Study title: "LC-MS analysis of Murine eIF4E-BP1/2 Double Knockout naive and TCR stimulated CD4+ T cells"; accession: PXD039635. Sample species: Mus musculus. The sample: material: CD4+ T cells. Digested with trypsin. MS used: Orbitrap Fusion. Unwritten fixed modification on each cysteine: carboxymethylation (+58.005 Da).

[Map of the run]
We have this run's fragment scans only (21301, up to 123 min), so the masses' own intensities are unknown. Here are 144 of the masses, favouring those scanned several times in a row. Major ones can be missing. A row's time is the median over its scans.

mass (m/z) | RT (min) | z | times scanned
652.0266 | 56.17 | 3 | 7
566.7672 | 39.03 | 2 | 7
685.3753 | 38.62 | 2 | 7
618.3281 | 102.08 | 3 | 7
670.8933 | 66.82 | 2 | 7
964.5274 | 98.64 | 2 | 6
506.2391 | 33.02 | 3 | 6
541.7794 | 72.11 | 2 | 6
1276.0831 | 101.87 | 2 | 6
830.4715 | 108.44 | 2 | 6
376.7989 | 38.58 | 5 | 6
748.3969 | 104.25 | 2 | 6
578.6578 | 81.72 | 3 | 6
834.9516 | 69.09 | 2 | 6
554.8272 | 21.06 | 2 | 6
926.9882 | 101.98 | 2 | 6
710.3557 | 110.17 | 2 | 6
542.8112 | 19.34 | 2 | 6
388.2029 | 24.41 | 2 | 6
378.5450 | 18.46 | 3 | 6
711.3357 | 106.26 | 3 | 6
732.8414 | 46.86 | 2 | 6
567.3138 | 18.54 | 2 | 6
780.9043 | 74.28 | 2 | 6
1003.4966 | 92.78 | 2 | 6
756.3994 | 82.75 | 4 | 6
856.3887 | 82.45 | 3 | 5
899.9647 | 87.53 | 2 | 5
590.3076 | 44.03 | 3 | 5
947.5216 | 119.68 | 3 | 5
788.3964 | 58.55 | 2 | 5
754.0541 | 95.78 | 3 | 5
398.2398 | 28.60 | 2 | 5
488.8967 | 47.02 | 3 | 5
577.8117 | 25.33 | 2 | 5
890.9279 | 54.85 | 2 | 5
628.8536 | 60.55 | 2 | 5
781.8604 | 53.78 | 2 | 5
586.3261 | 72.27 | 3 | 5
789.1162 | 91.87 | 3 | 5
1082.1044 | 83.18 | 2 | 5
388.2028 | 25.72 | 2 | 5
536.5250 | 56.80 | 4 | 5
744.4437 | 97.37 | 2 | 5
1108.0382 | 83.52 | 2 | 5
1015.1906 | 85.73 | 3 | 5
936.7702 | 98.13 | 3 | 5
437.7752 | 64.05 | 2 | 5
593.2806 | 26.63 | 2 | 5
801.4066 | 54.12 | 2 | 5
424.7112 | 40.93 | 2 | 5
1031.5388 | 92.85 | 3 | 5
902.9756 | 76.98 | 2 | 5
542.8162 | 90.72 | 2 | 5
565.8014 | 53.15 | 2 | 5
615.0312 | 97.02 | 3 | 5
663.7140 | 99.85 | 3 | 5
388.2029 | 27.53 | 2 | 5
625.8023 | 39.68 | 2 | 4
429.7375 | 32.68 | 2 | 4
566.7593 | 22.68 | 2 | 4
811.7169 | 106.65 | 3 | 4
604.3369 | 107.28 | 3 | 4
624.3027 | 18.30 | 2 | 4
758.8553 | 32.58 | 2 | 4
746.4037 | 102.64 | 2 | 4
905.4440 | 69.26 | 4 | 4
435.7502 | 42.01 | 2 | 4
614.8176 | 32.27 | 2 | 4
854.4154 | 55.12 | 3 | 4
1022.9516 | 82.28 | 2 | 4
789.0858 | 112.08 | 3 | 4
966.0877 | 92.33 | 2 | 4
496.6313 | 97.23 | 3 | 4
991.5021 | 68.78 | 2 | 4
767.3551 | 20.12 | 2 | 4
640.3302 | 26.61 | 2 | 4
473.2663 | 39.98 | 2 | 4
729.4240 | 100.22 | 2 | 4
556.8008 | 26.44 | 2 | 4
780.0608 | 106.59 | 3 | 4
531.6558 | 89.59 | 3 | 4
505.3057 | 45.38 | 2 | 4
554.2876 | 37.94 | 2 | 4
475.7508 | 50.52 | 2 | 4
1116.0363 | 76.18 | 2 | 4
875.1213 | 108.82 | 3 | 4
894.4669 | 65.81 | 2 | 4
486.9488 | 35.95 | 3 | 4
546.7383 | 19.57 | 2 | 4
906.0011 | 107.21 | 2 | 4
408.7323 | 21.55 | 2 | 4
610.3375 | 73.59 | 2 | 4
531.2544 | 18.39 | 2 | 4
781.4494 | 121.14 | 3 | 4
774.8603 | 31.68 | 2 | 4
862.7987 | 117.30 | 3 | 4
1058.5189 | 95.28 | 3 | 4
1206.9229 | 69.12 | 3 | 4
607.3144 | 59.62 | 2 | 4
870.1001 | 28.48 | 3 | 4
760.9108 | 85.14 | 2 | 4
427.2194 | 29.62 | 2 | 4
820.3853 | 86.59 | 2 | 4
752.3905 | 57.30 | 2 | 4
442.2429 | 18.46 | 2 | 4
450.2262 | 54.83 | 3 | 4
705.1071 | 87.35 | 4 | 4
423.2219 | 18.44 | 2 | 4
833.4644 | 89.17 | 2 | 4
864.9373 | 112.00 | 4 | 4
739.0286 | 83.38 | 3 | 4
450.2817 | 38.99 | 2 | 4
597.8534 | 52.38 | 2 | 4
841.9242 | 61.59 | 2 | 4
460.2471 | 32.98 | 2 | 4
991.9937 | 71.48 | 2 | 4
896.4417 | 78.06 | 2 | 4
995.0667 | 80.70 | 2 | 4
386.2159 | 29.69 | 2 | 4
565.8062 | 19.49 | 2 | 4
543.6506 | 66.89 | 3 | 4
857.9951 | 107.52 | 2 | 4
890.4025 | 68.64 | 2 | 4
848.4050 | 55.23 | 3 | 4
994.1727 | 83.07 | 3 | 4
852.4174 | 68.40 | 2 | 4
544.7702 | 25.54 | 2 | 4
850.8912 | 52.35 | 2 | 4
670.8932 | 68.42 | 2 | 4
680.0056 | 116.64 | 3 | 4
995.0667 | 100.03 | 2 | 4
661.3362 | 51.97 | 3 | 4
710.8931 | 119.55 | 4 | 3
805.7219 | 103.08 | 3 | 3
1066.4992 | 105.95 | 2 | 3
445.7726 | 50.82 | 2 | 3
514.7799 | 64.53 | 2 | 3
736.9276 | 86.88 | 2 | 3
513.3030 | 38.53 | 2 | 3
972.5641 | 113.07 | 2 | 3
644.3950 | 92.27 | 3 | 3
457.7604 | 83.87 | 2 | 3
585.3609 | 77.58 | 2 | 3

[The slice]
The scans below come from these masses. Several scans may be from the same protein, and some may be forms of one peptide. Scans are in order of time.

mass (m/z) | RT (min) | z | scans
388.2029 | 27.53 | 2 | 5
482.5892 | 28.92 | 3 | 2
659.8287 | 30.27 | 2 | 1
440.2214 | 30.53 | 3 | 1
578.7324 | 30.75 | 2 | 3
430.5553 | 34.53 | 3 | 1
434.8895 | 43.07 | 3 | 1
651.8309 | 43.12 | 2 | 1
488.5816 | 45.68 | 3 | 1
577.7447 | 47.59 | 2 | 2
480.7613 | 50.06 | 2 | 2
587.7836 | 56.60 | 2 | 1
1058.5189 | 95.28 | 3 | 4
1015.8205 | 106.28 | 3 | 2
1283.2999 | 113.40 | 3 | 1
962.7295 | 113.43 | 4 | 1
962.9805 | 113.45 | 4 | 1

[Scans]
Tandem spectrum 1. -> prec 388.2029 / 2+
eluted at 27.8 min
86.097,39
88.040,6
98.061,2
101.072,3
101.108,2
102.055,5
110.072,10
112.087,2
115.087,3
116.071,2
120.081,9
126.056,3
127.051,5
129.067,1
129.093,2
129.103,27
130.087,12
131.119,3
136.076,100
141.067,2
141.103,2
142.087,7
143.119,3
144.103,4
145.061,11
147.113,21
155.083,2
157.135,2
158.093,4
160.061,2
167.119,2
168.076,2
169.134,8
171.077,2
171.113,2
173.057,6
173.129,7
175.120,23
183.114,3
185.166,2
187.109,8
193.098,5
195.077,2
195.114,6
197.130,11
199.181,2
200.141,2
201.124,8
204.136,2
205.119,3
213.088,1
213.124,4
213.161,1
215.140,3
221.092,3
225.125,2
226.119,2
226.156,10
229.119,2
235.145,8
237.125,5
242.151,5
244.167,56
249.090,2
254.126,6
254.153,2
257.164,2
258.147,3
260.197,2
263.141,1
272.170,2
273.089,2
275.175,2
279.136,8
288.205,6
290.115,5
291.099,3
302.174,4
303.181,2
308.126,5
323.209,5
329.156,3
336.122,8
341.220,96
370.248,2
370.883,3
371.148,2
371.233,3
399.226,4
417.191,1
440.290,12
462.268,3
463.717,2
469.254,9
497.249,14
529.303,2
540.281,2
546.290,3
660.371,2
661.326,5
Peak annotations:
- y1, 147.113
- y2, 244.167
- y3, 341.220
- y4, 440.290
- y6, 660.371
- b2, 173.057
- b3, 336.122
- y1-18, 129.103
- y1-17, 130.087
- y2-18, 226.156
- y3-18, 323.209
- a1, 88.040
- a2, 145.061
- a3, 308.126
- internal PP-28, 167.119
- internal VP-28, 169.134
- internal GY-28, 193.098
- internal PP, 195.114
- internal VP, 197.130
- internal GY, 221.092
- internal YV-28, 235.145
- internal YV, 263.141
- immonium K, 101.108
- immonium Y, 136.076
Proposed peptide: DGYVPPK
Confidence: 99%
Alternative assignments: none
From: Coronin-1A (Coro1a, O89053)

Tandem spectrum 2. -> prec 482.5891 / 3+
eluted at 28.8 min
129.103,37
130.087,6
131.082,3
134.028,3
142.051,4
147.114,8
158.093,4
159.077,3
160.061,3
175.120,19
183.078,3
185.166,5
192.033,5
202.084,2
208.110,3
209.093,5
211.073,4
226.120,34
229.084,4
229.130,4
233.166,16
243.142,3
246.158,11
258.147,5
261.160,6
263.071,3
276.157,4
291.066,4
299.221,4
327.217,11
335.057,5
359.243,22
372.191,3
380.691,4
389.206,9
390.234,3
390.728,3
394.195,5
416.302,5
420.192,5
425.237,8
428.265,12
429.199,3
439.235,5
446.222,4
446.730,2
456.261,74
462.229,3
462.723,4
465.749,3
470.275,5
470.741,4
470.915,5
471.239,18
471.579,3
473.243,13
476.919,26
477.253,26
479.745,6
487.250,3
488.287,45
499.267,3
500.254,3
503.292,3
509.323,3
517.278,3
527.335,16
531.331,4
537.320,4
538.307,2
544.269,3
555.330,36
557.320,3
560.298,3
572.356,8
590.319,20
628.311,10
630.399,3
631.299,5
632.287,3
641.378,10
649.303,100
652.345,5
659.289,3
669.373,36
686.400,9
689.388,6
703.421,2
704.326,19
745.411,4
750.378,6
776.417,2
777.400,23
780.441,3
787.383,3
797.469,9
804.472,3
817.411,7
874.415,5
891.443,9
Peak annotations:
- y1, 175.120
- y2, 246.158
- y3, 359.243
- y4, 488.287
- y5, 649.303
- y6, 777.400
- y6^2, 389.206
- y7, 891.443
- y7^2, 446.222
- b3, 327.217
- b4, 456.261
- b5, 555.330
- b6, 669.373
- b7, 797.469
- b8^2, 479.745
- b9^2, 544.269
- y1-17, 158.093
- y2-17, 229.130
- y4-18, 470.275
- y6-17^2, 380.691
- y7-17, 874.415
- y8-17^2, 487.250
- b4-17, 439.235
- b5-18, 537.320
- b5-17, 538.307
- b6-17, 652.345
- b7-17, 780.441
- b7-18^2, 390.234
- b7-17^2, 390.728
- b8-18^2, 470.741
- a3, 299.221
- a4, 428.265
- a5, 527.335
- a6, 641.378
- precursor-17^3, 476.919
- internal CE-28, 263.071
- internal CE, 291.066
- precursor-17^3 isotope, 477.253
Proposed peptide: RGLEVNKCEIAR
Confidence: 99%
Alternative assignments: none
From: Coronin-1A (Coro1a, O89053)

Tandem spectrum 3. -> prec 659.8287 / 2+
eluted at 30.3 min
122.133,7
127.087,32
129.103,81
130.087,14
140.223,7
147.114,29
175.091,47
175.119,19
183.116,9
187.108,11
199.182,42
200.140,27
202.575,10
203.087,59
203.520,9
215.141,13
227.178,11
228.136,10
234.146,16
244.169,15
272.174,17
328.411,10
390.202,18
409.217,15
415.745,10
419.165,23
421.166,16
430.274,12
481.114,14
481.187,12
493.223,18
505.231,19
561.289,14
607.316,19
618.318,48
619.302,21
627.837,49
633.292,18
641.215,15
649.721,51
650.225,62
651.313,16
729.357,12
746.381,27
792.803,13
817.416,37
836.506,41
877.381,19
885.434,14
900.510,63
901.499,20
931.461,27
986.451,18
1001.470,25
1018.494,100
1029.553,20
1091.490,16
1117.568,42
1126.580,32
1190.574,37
Peak annotations:
- y1, 175.119
- y2, 272.174
- y8, 900.510
- y9, 1029.553
- y10, 1190.574
- b3, 419.165
- y8-64, 836.506
- precursor-64^2, 627.837
- precursor-17^2, 651.313
Proposed peptide: KCEPIAM[Oxidation]TVPR
Confidence: 90%
Alternative assignments: none
From: Coronin-1A (Coro1a, O89053)

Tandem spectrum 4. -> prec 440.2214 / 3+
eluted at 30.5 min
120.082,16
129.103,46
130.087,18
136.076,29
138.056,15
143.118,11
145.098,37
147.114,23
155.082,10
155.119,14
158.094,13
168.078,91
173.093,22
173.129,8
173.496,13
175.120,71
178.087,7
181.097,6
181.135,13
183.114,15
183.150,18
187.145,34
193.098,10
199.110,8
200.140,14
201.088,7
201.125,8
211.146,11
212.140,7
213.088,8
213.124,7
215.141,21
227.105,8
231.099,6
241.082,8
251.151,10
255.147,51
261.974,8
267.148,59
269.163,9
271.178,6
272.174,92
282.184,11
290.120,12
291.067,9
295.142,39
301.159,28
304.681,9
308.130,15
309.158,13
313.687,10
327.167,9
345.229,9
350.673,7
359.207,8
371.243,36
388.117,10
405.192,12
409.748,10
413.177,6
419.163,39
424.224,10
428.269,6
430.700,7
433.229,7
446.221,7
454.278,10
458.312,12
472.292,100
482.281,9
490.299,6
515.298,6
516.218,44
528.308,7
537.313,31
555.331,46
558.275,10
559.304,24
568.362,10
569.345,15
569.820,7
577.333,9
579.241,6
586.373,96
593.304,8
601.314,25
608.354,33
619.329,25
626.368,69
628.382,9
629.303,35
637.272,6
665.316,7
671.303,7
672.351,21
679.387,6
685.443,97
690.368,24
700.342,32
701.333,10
Same neutral mass as scan 3, at another charge and at about the same time. Recurring here: scan 3's b3, y1 and y2.
Peak annotations:
- y1, 175.120
- y2, 272.174
- y3, 371.243
- y4, 472.292
- y5, 619.329
- y6, 690.368
- b2, 290.120
- b3, 419.163
- b4, 516.218
- b5, 629.303
- b6, 700.342
- b6^2, 350.673
- y1-17, 158.094
- y2-17, 255.147
- y4-18, 454.278
- y5-64, 555.331
- y5-18, 601.314
- y5-18^2, 301.159
- y6-64, 626.368
- y6-18, 672.351
- internal PIA, 282.184
Proposed peptide: KCEPIAM[Oxidation]TVPR
Confidence: 99%
Alternative assignments: none
From: Coronin-1A (Coro1a, O89053)

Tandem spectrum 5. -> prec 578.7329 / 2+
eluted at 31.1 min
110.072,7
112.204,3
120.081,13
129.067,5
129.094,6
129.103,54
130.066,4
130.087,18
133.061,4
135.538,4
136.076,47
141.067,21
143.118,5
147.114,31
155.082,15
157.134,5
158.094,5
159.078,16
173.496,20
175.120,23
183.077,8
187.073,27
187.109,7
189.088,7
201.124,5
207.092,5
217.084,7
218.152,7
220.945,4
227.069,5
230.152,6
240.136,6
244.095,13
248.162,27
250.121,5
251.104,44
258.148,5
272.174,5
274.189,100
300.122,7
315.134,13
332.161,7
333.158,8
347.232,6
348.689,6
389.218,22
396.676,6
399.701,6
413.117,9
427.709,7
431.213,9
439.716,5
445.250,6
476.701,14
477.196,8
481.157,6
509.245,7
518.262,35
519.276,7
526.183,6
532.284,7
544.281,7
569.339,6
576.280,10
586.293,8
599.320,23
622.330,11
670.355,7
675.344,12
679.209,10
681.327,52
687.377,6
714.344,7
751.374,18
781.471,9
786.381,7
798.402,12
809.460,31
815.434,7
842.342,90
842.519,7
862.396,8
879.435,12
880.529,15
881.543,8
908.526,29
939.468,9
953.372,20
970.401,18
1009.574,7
Peak annotations:
- y1, 175.120
- y2, 274.189
- y3, 389.218
- y4, 518.262
- y5, 681.327
- y6, 842.342
- y7, 970.401
- b2, 187.073
- b3, 315.134
- y1-17, 158.094
- y5-18^2, 332.161
- y7-17, 953.372
- y7-18^2, 476.701
- y7-17^2, 477.196
- a2, 159.078
- immonium Y, 136.076
Proposed peptide: ADQCYEDVR
Confidence: 99%
Alternative assignments: none
From: Coronin-1A (Coro1a, O89053)

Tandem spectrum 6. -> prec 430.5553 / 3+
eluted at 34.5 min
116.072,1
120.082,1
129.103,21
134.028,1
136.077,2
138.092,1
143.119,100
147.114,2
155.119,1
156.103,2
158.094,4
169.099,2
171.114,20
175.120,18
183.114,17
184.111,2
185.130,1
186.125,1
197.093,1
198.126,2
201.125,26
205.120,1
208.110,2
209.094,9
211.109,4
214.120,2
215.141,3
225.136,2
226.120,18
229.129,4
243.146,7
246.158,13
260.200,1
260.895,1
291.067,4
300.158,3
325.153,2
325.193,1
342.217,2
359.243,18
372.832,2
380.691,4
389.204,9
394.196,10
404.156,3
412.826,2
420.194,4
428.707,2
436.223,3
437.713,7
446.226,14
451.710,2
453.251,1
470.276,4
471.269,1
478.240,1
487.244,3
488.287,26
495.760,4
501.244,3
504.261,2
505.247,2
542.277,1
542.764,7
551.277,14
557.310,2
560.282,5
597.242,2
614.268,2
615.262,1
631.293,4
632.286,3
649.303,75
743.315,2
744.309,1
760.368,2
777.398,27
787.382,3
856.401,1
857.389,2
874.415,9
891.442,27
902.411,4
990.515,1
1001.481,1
Against scan 2, the neutral mass is about 156.10 Da lighter. Recurring here: that scan's y2, y3, y4, y5, y6, y6^2, y7 and y7^2. Shifted by that mass: scan 2's b3 to 171.114 (b2 here), b4 to 300.158 (b3 here).
Peak annotations:
- y1, 175.120
- y2, 246.158
- y3, 359.243
- y4, 488.287
- y5, 649.303
- y5^2, 325.153
- y6, 777.398
- y6^2, 389.204
- y7, 891.442
- y7^2, 446.226
- y8, 990.515
- y8^2, 495.760
- y9^2, 560.282
- b2, 171.114
- b3, 300.158
- y1-17, 158.094
- y2-17, 229.129
- y3-17, 342.217
- y4-18, 470.276
- y5-18, 631.293
- y6-17, 760.368
- y6-17^2, 380.691
- y7-17, 874.415
- y7-17^2, 437.713
- y8-17^2, 487.244
- y9-18^2, 551.277
- a2, 143.119
- internal IA, 185.130
- internal VN-28, 186.125
- internal VN, 214.120
- internal NK, 243.146
- internal CE, 291.067
Proposed peptide: GLEVNKCEIAR
Confidence: 99%
Alternative assignments: none
From: Coronin-1A (Coro1a, O89053)

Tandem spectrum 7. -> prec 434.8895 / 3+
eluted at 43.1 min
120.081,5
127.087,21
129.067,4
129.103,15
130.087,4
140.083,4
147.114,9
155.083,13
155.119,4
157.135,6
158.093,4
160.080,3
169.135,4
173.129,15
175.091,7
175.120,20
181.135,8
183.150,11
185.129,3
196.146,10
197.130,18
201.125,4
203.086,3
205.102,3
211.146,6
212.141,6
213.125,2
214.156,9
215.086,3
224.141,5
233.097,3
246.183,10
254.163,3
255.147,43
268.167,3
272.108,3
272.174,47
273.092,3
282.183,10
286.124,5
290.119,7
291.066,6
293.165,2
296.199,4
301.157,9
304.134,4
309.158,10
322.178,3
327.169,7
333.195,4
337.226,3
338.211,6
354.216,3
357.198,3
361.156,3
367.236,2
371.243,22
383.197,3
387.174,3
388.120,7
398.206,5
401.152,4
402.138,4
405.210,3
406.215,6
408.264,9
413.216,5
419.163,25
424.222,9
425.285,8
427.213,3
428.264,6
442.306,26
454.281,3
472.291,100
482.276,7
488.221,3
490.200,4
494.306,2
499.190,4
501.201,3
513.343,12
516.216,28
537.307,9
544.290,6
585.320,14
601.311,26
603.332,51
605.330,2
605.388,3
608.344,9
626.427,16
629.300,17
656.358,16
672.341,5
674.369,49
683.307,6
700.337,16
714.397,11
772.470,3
Relative to scan 4, this peptide measures about 16.00 Da lighter. The peaks in common include scan 4's b3, b4, b5, b6, y1, y2, y3 and y4. Moved by the same mass: scan 4's y5 to 603.332, y6 to 674.369.
Peak annotations:
- y1, 175.120
- y2, 272.174
- y3, 371.243
- y4, 472.291
- y5, 603.332
- y6, 674.369
- b2, 290.119
- b3, 419.163
- b4, 516.216
- b5, 629.300
- b6, 700.337
- y1-17, 158.093
- y2-18, 254.163
- y2-17, 255.147
- y3-17, 354.216
- y4-18, 454.281
- y5-18, 585.320
- y5-18^2, 293.165
- y6-18, 656.358
- b2-18, 272.108
- b2-17, 273.092
- b3-18, 401.152
- b3-17, 402.138
- b4-17, 499.190
- b6-17, 683.307
- a4, 488.221
- a6, 672.341
- internal IA-28, 157.135
- internal VP-28, 169.135
- internal TV-28, 173.129
- internal AM-28, 175.091
- internal PI-28, 183.150
- internal IA, 185.129
- internal VP, 197.130
- internal TV, 201.125
- internal AM, 203.086
- internal MT-28, 205.102
- internal PI, 211.146
- internal MT-18, 215.086
- internal MT, 233.097
- internal PIA, 282.183
- internal AMT-18, 286.124
- internal CE, 291.066
- internal AMT, 304.134
- internal CEP, 388.120
- internal CEPI, 501.201
Proposed peptide: KCEPIAMTVPR
Confidence: 99%
Alternative assignments: none
From: Coronin-1A (Coro1a, O89053)
Probably mixed in: GPLGPNWK [z=2] - y1 147.114, b2 155.083, b3 268.167, y2 333.195, y4 544.290, y5 601.311, y6 714.397

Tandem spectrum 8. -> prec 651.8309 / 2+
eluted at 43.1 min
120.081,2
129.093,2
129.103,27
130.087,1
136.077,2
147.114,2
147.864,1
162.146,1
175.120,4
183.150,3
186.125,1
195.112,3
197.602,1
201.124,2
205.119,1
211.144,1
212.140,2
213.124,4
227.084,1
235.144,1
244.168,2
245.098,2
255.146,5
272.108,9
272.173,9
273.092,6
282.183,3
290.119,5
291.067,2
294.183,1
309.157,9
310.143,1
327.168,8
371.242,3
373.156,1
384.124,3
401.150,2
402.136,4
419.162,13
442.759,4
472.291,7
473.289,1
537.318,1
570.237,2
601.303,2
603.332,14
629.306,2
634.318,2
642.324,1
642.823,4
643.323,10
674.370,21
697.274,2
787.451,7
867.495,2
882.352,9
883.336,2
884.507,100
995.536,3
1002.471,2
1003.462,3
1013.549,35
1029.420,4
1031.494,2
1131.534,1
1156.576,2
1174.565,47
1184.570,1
The same neutral mass as scan 7, in a different charge state and at about the same time. Recurring here: scan 7's b2, b3, y1, y2, y3, y4, y5 and y6.
Peak annotations:
- y1, 175.120
- y2, 272.173
- y3, 371.242
- y4, 472.291
- y5, 603.332
- y6, 674.370
- y7, 787.451
- y8, 884.507
- y8^2, 442.759
- y9, 1013.549
- y10, 1174.565
- b2, 290.119
- b3, 419.162
- b9, 1031.494
- y2-17, 255.146
- y9-18, 995.536
- b2-18, 272.108
- b2-17, 273.092
- b3-18, 401.150
- b3-17, 402.136
- precursor-18^2, 642.823
- precursor-17^2, 643.323
- internal PI-28, 183.150
- internal TV, 201.124
- internal PI, 211.144
- internal PIA, 282.183
- internal CE, 291.067
Proposed peptide: KCEPIAMTVPR
Confidence: 99%
Alternative assignments: none
From: Coronin-1A (Coro1a, O89053)

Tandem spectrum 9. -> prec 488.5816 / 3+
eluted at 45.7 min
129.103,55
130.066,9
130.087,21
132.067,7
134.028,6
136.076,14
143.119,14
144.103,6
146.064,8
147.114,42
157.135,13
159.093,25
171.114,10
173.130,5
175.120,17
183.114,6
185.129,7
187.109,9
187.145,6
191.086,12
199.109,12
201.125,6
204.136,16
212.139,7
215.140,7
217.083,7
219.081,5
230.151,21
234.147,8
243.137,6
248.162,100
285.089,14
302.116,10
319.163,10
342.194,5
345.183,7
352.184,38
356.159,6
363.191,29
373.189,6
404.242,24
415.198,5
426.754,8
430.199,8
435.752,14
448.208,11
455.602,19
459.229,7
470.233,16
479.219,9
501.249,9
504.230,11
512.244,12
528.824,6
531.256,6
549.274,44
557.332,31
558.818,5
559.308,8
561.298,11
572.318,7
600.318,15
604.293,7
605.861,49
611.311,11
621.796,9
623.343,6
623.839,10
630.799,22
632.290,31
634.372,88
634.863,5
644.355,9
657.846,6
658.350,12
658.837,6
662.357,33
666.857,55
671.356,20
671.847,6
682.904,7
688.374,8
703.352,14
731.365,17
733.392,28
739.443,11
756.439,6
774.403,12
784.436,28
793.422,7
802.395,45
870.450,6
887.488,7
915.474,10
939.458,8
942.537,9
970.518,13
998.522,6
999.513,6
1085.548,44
Peak annotations:
- y1, 147.114
- y2, 248.162
- y3, 363.191
- y4, 549.274
- y5, 662.357
- y6, 733.392
- y9^2, 558.818
- y10^2, 623.343
- y11^2, 666.857
- b2, 219.081
- b4, 504.230
- b5, 632.290
- b6, 731.365
- b7, 802.395
- b8, 915.474
- y1-18, 129.103
- y1-17, 130.087
- y2-18, 230.151
- y3-18, 345.183
- y4-18, 531.256
- y5-18, 644.355
- y11-18^2, 657.846
- y11-17^2, 658.350
- a2, 191.086
- a5, 604.293
- a7, 774.403
- a8, 887.488
- internal SER, 373.189
- internal LWD, 415.198
- internal SERQ, 501.249
- immonium W, 159.093
Proposed peptide: MSERQVALWDTK
Confidence: 99%
Alternative assignments: none
From: Coronin-1A (Coro1a, O89053)

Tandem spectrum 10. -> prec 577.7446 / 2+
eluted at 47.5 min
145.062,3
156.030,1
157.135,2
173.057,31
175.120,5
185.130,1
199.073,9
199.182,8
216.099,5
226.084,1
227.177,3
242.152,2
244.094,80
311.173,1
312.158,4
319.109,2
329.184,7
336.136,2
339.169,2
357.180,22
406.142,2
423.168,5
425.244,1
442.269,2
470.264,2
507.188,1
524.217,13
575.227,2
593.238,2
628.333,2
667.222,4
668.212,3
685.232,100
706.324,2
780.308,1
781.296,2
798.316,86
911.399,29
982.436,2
Peak annotations:
- y1, 175.120
- y2, 336.136
- y3, 423.168
- y4, 524.217
- y5, 685.232
- y6, 798.316
- y7, 911.399
- y8, 982.436
- b2, 173.057
- b3, 244.094
- b4, 357.180
- b5, 470.264
- y2-17, 319.109
- y3-17, 406.142
- y4-17, 507.188
- y5-18, 667.222
- y5-17, 668.212
- y6-18, 780.308
- y6-17, 781.296
- b3-18, 226.084
- b4-18, 339.169
- a2, 145.062
- a3, 216.099
- a4, 329.184
- a5, 442.269
- internal AL-28, 157.135
- internal AL, 185.130
- internal LI-28, 199.182
- internal LI, 227.177
- internal GAL, 242.152
Proposed peptide: DGALICTSCR
Confidence: 99%
Alternative assignments: none
From: Coronin-1A (Coro1a, O89053)

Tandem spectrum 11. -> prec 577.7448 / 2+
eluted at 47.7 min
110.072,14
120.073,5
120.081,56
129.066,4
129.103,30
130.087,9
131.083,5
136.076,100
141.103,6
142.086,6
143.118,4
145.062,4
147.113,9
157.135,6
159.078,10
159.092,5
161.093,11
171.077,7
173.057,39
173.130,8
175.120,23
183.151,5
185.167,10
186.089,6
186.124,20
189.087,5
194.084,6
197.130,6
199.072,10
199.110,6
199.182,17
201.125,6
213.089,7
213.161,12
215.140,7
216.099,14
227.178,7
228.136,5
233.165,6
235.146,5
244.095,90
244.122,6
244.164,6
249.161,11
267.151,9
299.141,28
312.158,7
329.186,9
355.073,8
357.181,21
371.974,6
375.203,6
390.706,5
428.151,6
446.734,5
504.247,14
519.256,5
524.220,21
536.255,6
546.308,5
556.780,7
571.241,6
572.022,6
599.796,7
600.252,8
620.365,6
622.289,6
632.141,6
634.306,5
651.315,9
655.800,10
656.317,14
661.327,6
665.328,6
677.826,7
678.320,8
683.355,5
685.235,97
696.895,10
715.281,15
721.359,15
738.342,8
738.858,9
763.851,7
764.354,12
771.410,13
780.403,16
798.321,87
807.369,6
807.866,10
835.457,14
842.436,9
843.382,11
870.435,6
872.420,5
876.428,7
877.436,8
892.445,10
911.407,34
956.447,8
The same precursor as scan 10 and at about the same time. The peaks in common include that scan's b2, b3, b4, y1, y4, y5, y6 and y7.
Peak annotations:
- y1, 175.120
- y4, 524.220
- y5, 685.235
- y6, 798.321
- y7, 911.407
- b2, 173.057
- b3, 244.095
- b4, 357.181
- a2, 145.062
- a3, 216.099
- a4, 329.186
Proposed peptide: DGALICTSCR
Confidence: 99%
Alternative assignments: none
From: Coronin-1A (Coro1a, O89053)

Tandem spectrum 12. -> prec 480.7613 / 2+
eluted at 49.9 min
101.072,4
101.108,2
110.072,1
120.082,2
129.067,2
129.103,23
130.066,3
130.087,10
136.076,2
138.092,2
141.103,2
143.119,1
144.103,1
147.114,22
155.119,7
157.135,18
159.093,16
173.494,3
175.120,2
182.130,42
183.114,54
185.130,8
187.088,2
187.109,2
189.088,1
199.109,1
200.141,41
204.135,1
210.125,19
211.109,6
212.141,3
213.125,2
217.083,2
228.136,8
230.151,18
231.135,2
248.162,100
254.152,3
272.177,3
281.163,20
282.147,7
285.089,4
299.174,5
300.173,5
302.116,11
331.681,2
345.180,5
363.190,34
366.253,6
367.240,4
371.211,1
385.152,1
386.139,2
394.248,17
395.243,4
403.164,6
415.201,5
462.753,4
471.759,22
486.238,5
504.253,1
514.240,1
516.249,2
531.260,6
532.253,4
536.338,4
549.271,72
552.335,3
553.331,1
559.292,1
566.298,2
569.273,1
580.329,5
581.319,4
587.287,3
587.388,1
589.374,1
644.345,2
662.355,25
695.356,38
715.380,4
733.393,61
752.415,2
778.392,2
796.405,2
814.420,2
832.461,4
Against scan 9, the neutral mass is about 503.21 Da lighter. Recurring here: that scan's y1, y2, y3, y4, y5 and y6. Shifted by that mass: that scan's b7 to 299.174 (b3 here).
Peak annotations:
- y1, 147.114
- y2, 248.162
- y3, 363.190
- y4, 549.271
- y5, 662.355
- y5^2, 331.681
- y6, 733.393
- y7, 832.461
- b2, 228.136
- b3, 299.174
- b7, 814.420
- y1-18, 129.103
- y1-17, 130.087
- y2-18, 230.151
- y2-17, 231.135
- y3-18, 345.180
- y4-18, 531.260
- y5-18, 644.345
- y6-18, 715.380
- b2-18, 210.125
- b2-17, 211.109
- b3-18, 281.163
- b3-17, 282.147
- b4-18, 394.248
- b5-18, 580.329
- b6-18, 695.356
- b7-18, 796.405
- a1, 101.072
- a2, 200.141
- precursor-18^2, 471.759
- internal AL-28, 157.135
- internal AL, 185.130
- internal DT-28, 189.088
- internal DT, 217.083
- internal LW-28, 272.177
- internal LW, 300.173
- internal WD, 302.116
- internal ALW, 371.211
- internal WDT-18, 385.152
- internal WDT, 403.164
- internal LWD, 415.201
- internal ALWD, 486.238
- internal LWDT, 516.249
- immonium K, 101.108
- immonium W, 159.093
Proposed peptide: QVALWDTK
Confidence: 99%
Alternative assignments: none
From: Coronin-1A (Coro1a, O89053)

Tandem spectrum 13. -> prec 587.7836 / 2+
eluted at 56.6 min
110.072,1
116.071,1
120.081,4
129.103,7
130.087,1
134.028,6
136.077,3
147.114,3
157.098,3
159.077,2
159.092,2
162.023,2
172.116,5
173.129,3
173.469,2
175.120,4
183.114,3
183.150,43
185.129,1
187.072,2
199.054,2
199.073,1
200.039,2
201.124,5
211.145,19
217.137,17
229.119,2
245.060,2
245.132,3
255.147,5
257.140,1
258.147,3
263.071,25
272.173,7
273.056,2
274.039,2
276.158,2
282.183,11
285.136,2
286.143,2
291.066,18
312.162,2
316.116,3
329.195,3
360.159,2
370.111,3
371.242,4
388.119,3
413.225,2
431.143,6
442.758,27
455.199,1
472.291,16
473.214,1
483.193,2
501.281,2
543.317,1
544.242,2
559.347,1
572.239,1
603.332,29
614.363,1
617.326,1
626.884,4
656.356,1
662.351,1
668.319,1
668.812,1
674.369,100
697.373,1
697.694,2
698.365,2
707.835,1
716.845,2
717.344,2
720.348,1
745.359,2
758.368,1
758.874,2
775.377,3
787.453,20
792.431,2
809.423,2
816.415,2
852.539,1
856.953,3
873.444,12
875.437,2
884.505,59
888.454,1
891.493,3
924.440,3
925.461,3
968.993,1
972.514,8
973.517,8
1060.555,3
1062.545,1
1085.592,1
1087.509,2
Against scan 7, this peptide measures about 128.09 Da lighter. Recurring here: scan 7's y1, y2, y3, y4, y5 and y6. Moved by the same mass: that scan's b3 to 291.066 (b2 here), b4 to 388.119 (b3 here), b6 to 572.239 (b5 here).
Peak annotations:
- y1, 175.120
- y2, 272.173
- y3, 371.242
- y4, 472.291
- y5, 603.332
- y6, 674.369
- y7, 787.453
- y8, 884.505
- y8^2, 442.758
- b2, 291.066
- b3, 388.119
- b5, 572.239
- y2-17, 255.147
- y6-18, 656.356
- b2-18, 273.056
- b3-18, 370.111
- b4-18, 483.193
- a1, 134.028
- a2, 263.071
- a5, 544.242
- internal TV-28, 173.129
- internal TV-18, 183.114
- internal PI-28, 183.150
- internal IA, 185.129
- internal TV, 201.124
- internal PI, 211.145
- internal PIA, 282.183
- internal PIAM, 413.225
Proposed peptide: CEPIAMTVPR
Confidence: 99%
Alternative assignments: none
From: Coronin-1A (Coro1a, O89053)
Probably mixed in: GVEICIATPGR [z=2] - b2 157.098, b3 286.143, y3 329.195, y5 501.281, y6 614.363, y7 775.377

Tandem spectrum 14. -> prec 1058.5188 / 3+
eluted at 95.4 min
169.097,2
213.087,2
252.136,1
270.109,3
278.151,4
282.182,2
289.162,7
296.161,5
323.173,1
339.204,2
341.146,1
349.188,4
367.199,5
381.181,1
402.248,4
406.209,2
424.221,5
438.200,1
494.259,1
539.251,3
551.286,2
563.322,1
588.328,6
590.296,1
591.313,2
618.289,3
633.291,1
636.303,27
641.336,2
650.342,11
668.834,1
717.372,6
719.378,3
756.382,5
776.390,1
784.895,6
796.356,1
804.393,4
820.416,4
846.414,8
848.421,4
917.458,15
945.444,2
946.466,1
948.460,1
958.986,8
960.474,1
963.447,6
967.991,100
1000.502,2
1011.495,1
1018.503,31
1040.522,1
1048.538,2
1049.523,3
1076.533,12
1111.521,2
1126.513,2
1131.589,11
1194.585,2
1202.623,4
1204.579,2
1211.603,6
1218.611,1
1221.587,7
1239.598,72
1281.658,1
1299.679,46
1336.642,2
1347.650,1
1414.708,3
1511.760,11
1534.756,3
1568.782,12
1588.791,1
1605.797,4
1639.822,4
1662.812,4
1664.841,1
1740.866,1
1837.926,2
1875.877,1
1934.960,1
Peak annotations:
- y3, 289.162
- y4, 402.248
- y5, 588.328
- y6, 717.372
- y7, 846.414
- y8, 917.458
- y9, 1018.503
- y10, 1131.589
- y11, 1202.623
- y12, 1299.679
- y12^2, 650.342
- y13, 1414.708
- y14, 1511.760
- y14^2, 756.382
- y15, 1568.782
- y15^2, 784.895
- y16, 1639.822
- y16^2, 820.416
- y17, 1740.866
- y18, 1837.926
- y19, 1934.960
- y19^2, 967.991
- y20^2, 1049.523
- b5, 591.313
- b5^2, 296.161
- b6, 719.378
- b7, 848.421
- b8, 963.447
- b9, 1076.533
- b10, 1239.598
- b11, 1336.642
- b11^2, 668.834
- b13, 1534.756
- b14, 1605.797
- b15, 1662.812
- y9-18, 1000.502
- y12-18, 1281.658
- y12-18^2, 641.336
- y19-18^2, 958.986
- y20-18^2, 1040.522
- b8-18, 945.444
- b10-18, 1221.587
- a5, 563.322
- a9, 1048.538
- a10, 1211.603
- internal PA, 169.097
- internal PD, 213.087
- internal GPD, 270.109
- internal PAL, 282.182
- internal AGPD, 341.146
- internal PPTA, 367.199
- internal PDPA, 381.181
- internal PPTAG, 424.221
- internal PTAGPD, 539.251
Proposed peptide: KSDLFQEDLYPPTAGPDPALTAEEWLGGR
Confidence: 99%
Alternative assignments: none
From: Coronin-1A (Coro1a, O89053)

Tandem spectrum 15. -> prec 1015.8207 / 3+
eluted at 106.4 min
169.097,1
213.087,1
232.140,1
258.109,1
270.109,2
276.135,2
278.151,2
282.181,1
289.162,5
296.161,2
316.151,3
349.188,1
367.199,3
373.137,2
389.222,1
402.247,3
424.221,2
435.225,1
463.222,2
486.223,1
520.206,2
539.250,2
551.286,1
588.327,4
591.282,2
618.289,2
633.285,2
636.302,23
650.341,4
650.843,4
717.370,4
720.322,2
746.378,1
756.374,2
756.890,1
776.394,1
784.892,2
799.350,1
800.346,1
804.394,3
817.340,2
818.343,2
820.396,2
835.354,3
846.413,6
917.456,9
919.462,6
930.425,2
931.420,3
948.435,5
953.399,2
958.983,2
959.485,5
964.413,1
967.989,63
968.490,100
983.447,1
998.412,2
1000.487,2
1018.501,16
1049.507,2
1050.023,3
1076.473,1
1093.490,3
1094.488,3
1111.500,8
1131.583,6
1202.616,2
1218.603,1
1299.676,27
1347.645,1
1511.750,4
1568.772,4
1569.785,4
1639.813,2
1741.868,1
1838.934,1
Relative to scan 14, the neutral mass is about 128.09 Da lighter. Shared peaks include scan 14's y12, y12^2, y14, y14^2, y15, y15^2, y16 and y19^2. Shifted by that mass: scan 14's b5 to 463.222 (b4 here), b6 to 591.282 (b5 here), b7 to 720.322 (b6 here), b8 to 835.354 (b7 here), b9 to 948.435 (b8 here).
Peak annotations:
- y2, 232.140
- y3, 289.162
- y4, 402.247
- y5, 588.327
- y6, 717.370
- y7, 846.413
- y8, 917.456
- y9, 1018.501
- y10, 1131.583
- y11, 1202.616
- y12, 1299.676
- y12^2, 650.341
- y14, 1511.750
- y14^2, 756.374
- y15, 1568.772
- y15^2, 784.892
- y16, 1639.813
- y18^2, 919.462
- y19^2, 967.989
- b3, 316.151
- b4, 463.222
- b5, 591.282
- b6, 720.322
- b7, 835.354
- b8, 948.435
- b9, 1111.500
- y9-18, 1000.487
- y19-18^2, 958.983
- y19-17^2, 959.485
- b7-18, 817.340
- b8-18, 930.425
- b9-18, 1093.490
- a4, 435.225
- internal PA, 169.097
- internal PD, 213.087
- internal QE, 258.109
- internal GPD, 270.109
- internal FQ, 276.135
- internal PPT-18, 278.151
- internal PAL, 282.181
- internal PPT, 296.161
- internal PPTA, 367.199
- internal QED, 373.137
- internal LFQ, 389.222
- internal PPTAG, 424.221
- internal QEDL, 486.223
- internal FQED, 520.206
- internal PTAGPD, 539.250
- y12^2 isotope, 650.843
- b8-18 isotope, 931.420
- y19^2 isotope, 968.490
- b9-18 isotope, 1094.488
- y15 isotope, 1569.785
Proposed peptide: SDLFQEDLYPPTAGPDPALTAEEWLGGR
Confidence: 99%
Alternative assignments: none
From: Coronin-1A (Coro1a, O89053)

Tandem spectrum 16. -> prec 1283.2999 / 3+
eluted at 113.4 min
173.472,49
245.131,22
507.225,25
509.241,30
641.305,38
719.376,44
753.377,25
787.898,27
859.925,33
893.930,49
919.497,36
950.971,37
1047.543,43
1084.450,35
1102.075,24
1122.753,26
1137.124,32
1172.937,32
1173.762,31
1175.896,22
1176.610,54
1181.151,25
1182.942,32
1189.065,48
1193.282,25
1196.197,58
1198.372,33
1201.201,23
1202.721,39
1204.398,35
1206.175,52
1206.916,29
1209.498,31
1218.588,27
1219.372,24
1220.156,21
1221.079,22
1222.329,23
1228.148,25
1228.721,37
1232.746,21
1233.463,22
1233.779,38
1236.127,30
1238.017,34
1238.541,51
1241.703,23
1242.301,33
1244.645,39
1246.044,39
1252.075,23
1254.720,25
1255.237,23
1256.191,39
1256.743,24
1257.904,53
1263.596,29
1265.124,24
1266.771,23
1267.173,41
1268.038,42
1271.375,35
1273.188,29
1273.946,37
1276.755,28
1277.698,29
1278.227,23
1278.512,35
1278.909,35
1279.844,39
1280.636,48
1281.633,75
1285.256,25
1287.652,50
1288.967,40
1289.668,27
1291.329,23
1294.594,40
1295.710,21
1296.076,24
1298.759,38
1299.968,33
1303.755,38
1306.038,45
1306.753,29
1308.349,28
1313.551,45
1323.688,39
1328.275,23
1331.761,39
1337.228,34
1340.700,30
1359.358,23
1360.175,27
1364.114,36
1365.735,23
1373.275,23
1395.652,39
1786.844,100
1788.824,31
Peak annotations:
- y5, 641.305
- y11, 1280.636
- y12, 1395.652
- y15, 1786.844
- y15^2, 893.930
- b4, 509.241
- b6, 719.376
- b8, 919.497
- b9, 1047.543
- b10, 1176.610
- b11, 1289.668
- b13^2, 753.377
- y11-17, 1263.596
- b14-18^2, 787.898
- b16-18^2, 859.925
- y11 isotope, 1281.633
Proposed peptide: HLEEPLSLQELDTSSGVLLPFFDPDTNIVYLCGK
Confidence: 90%
Alternative assignments: none
From: Coronin-1A (Coro1a, O89053)

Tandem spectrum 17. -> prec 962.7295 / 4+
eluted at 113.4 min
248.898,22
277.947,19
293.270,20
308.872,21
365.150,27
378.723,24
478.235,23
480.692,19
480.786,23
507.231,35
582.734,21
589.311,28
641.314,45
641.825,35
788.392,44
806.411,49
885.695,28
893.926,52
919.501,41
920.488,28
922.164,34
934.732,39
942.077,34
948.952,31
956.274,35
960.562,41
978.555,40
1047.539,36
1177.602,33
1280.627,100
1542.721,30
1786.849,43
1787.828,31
The same neutral mass as scan 16, in a different charge state and at about the same time. Shared peaks include scan 16's b8, b9, y11, y15 and y15^2.
Peak annotations:
- y3, 365.150
- y4, 478.235
- y11, 1280.627
- y13, 1542.721
- y15, 1786.849
- y15^2, 893.926
- b7, 806.411
- b8, 919.501
- b9, 1047.539
- b7-18, 788.392
Proposed peptide: HLEEPLSLQELDTSSGVLLPFFDPDTNIVYLCGK
Confidence: 60%
Alternative assignments: none
From: Coronin-1A (Coro1a, O89053), if the peptide is right

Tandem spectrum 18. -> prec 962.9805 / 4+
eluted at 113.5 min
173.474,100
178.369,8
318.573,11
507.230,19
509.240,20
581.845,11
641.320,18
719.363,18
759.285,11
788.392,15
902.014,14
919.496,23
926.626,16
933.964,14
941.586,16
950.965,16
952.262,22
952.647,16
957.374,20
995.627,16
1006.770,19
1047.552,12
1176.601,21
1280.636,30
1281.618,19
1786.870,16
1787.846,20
Peak annotations:
- y11, 1280.636
- y15, 1786.870
- b4, 509.240
- b8, 919.496
- b9, 1047.552
- b10, 1176.601
- b7-18, 788.392
- internal PFFD, 507.230
Proposed peptide: HLEEPLSLQELDTSSGVLLPFFDPDTNIVYLCGK isolated at M+1
Confidence: 45%
Alternative assignments: HLEEPLSLQELDTSSGVLLPFFDPDTN[Deamidated]IVYLCGK, probability 10%
The 1 Da shift has two readings: isotope or deamidation.
From: Coronin-1A (Coro1a, O89053), if the peptide is right

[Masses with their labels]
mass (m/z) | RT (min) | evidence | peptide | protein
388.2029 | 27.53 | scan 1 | DGYVPPK | Coro1a
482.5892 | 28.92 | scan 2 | RGLEVNKCEIAR | Coro1a
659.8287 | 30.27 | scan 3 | KCEPIAM[Oxidation]TVPR | Coro1a
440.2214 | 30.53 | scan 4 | KCEPIAM[Oxidation]TVPR | Coro1a
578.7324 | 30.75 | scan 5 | ADQCYEDVR | Coro1a
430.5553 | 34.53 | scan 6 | GLEVNKCEIAR | Coro1a
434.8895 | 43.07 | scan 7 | KCEPIAMTVPR | Coro1a
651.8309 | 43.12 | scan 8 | KCEPIAMTVPR | Coro1a
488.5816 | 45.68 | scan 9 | MSERQVALWDTK | Coro1a
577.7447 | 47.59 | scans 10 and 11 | DGALICTSCR | Coro1a
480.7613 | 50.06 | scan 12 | QVALWDTK | Coro1a
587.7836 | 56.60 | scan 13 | CEPIAMTVPR | Coro1a
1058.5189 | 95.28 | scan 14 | KSDLFQEDLYPPTAGPDPALTAEEWLGGR | Coro1a
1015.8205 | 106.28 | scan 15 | SDLFQEDLYPPTAGPDPALTAEEWLGGR | Coro1a
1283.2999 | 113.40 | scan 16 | HLEEPLSLQELDTSSGVLLPFFDPDTNIVYLCGK | Coro1a
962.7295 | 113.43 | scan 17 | HLEEPLSLQELDTSSGVLLPFFDPDTNIVYLCGK (uncertain) | Coro1a, if the peptide is right
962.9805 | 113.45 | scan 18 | HLEEPLSLQELDTSSGVLLPFFDPDTNIVYLCGK isolated at M+1 (only a guess) | Coro1a, if the peptide is right

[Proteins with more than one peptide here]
- Scans 1, 2, 3, 4, 5, 6, 7, 8, 9, 10, 11, 12, 13, 14, 15 and 16: 12 peptides of Coronin-1A (Coro1a, O89053). These scans cover residues 21-29, 187-196, 242-287, 325-336, 344-383 and 394-400 of its 461 residues. Scans 17 and 18 may belong here too.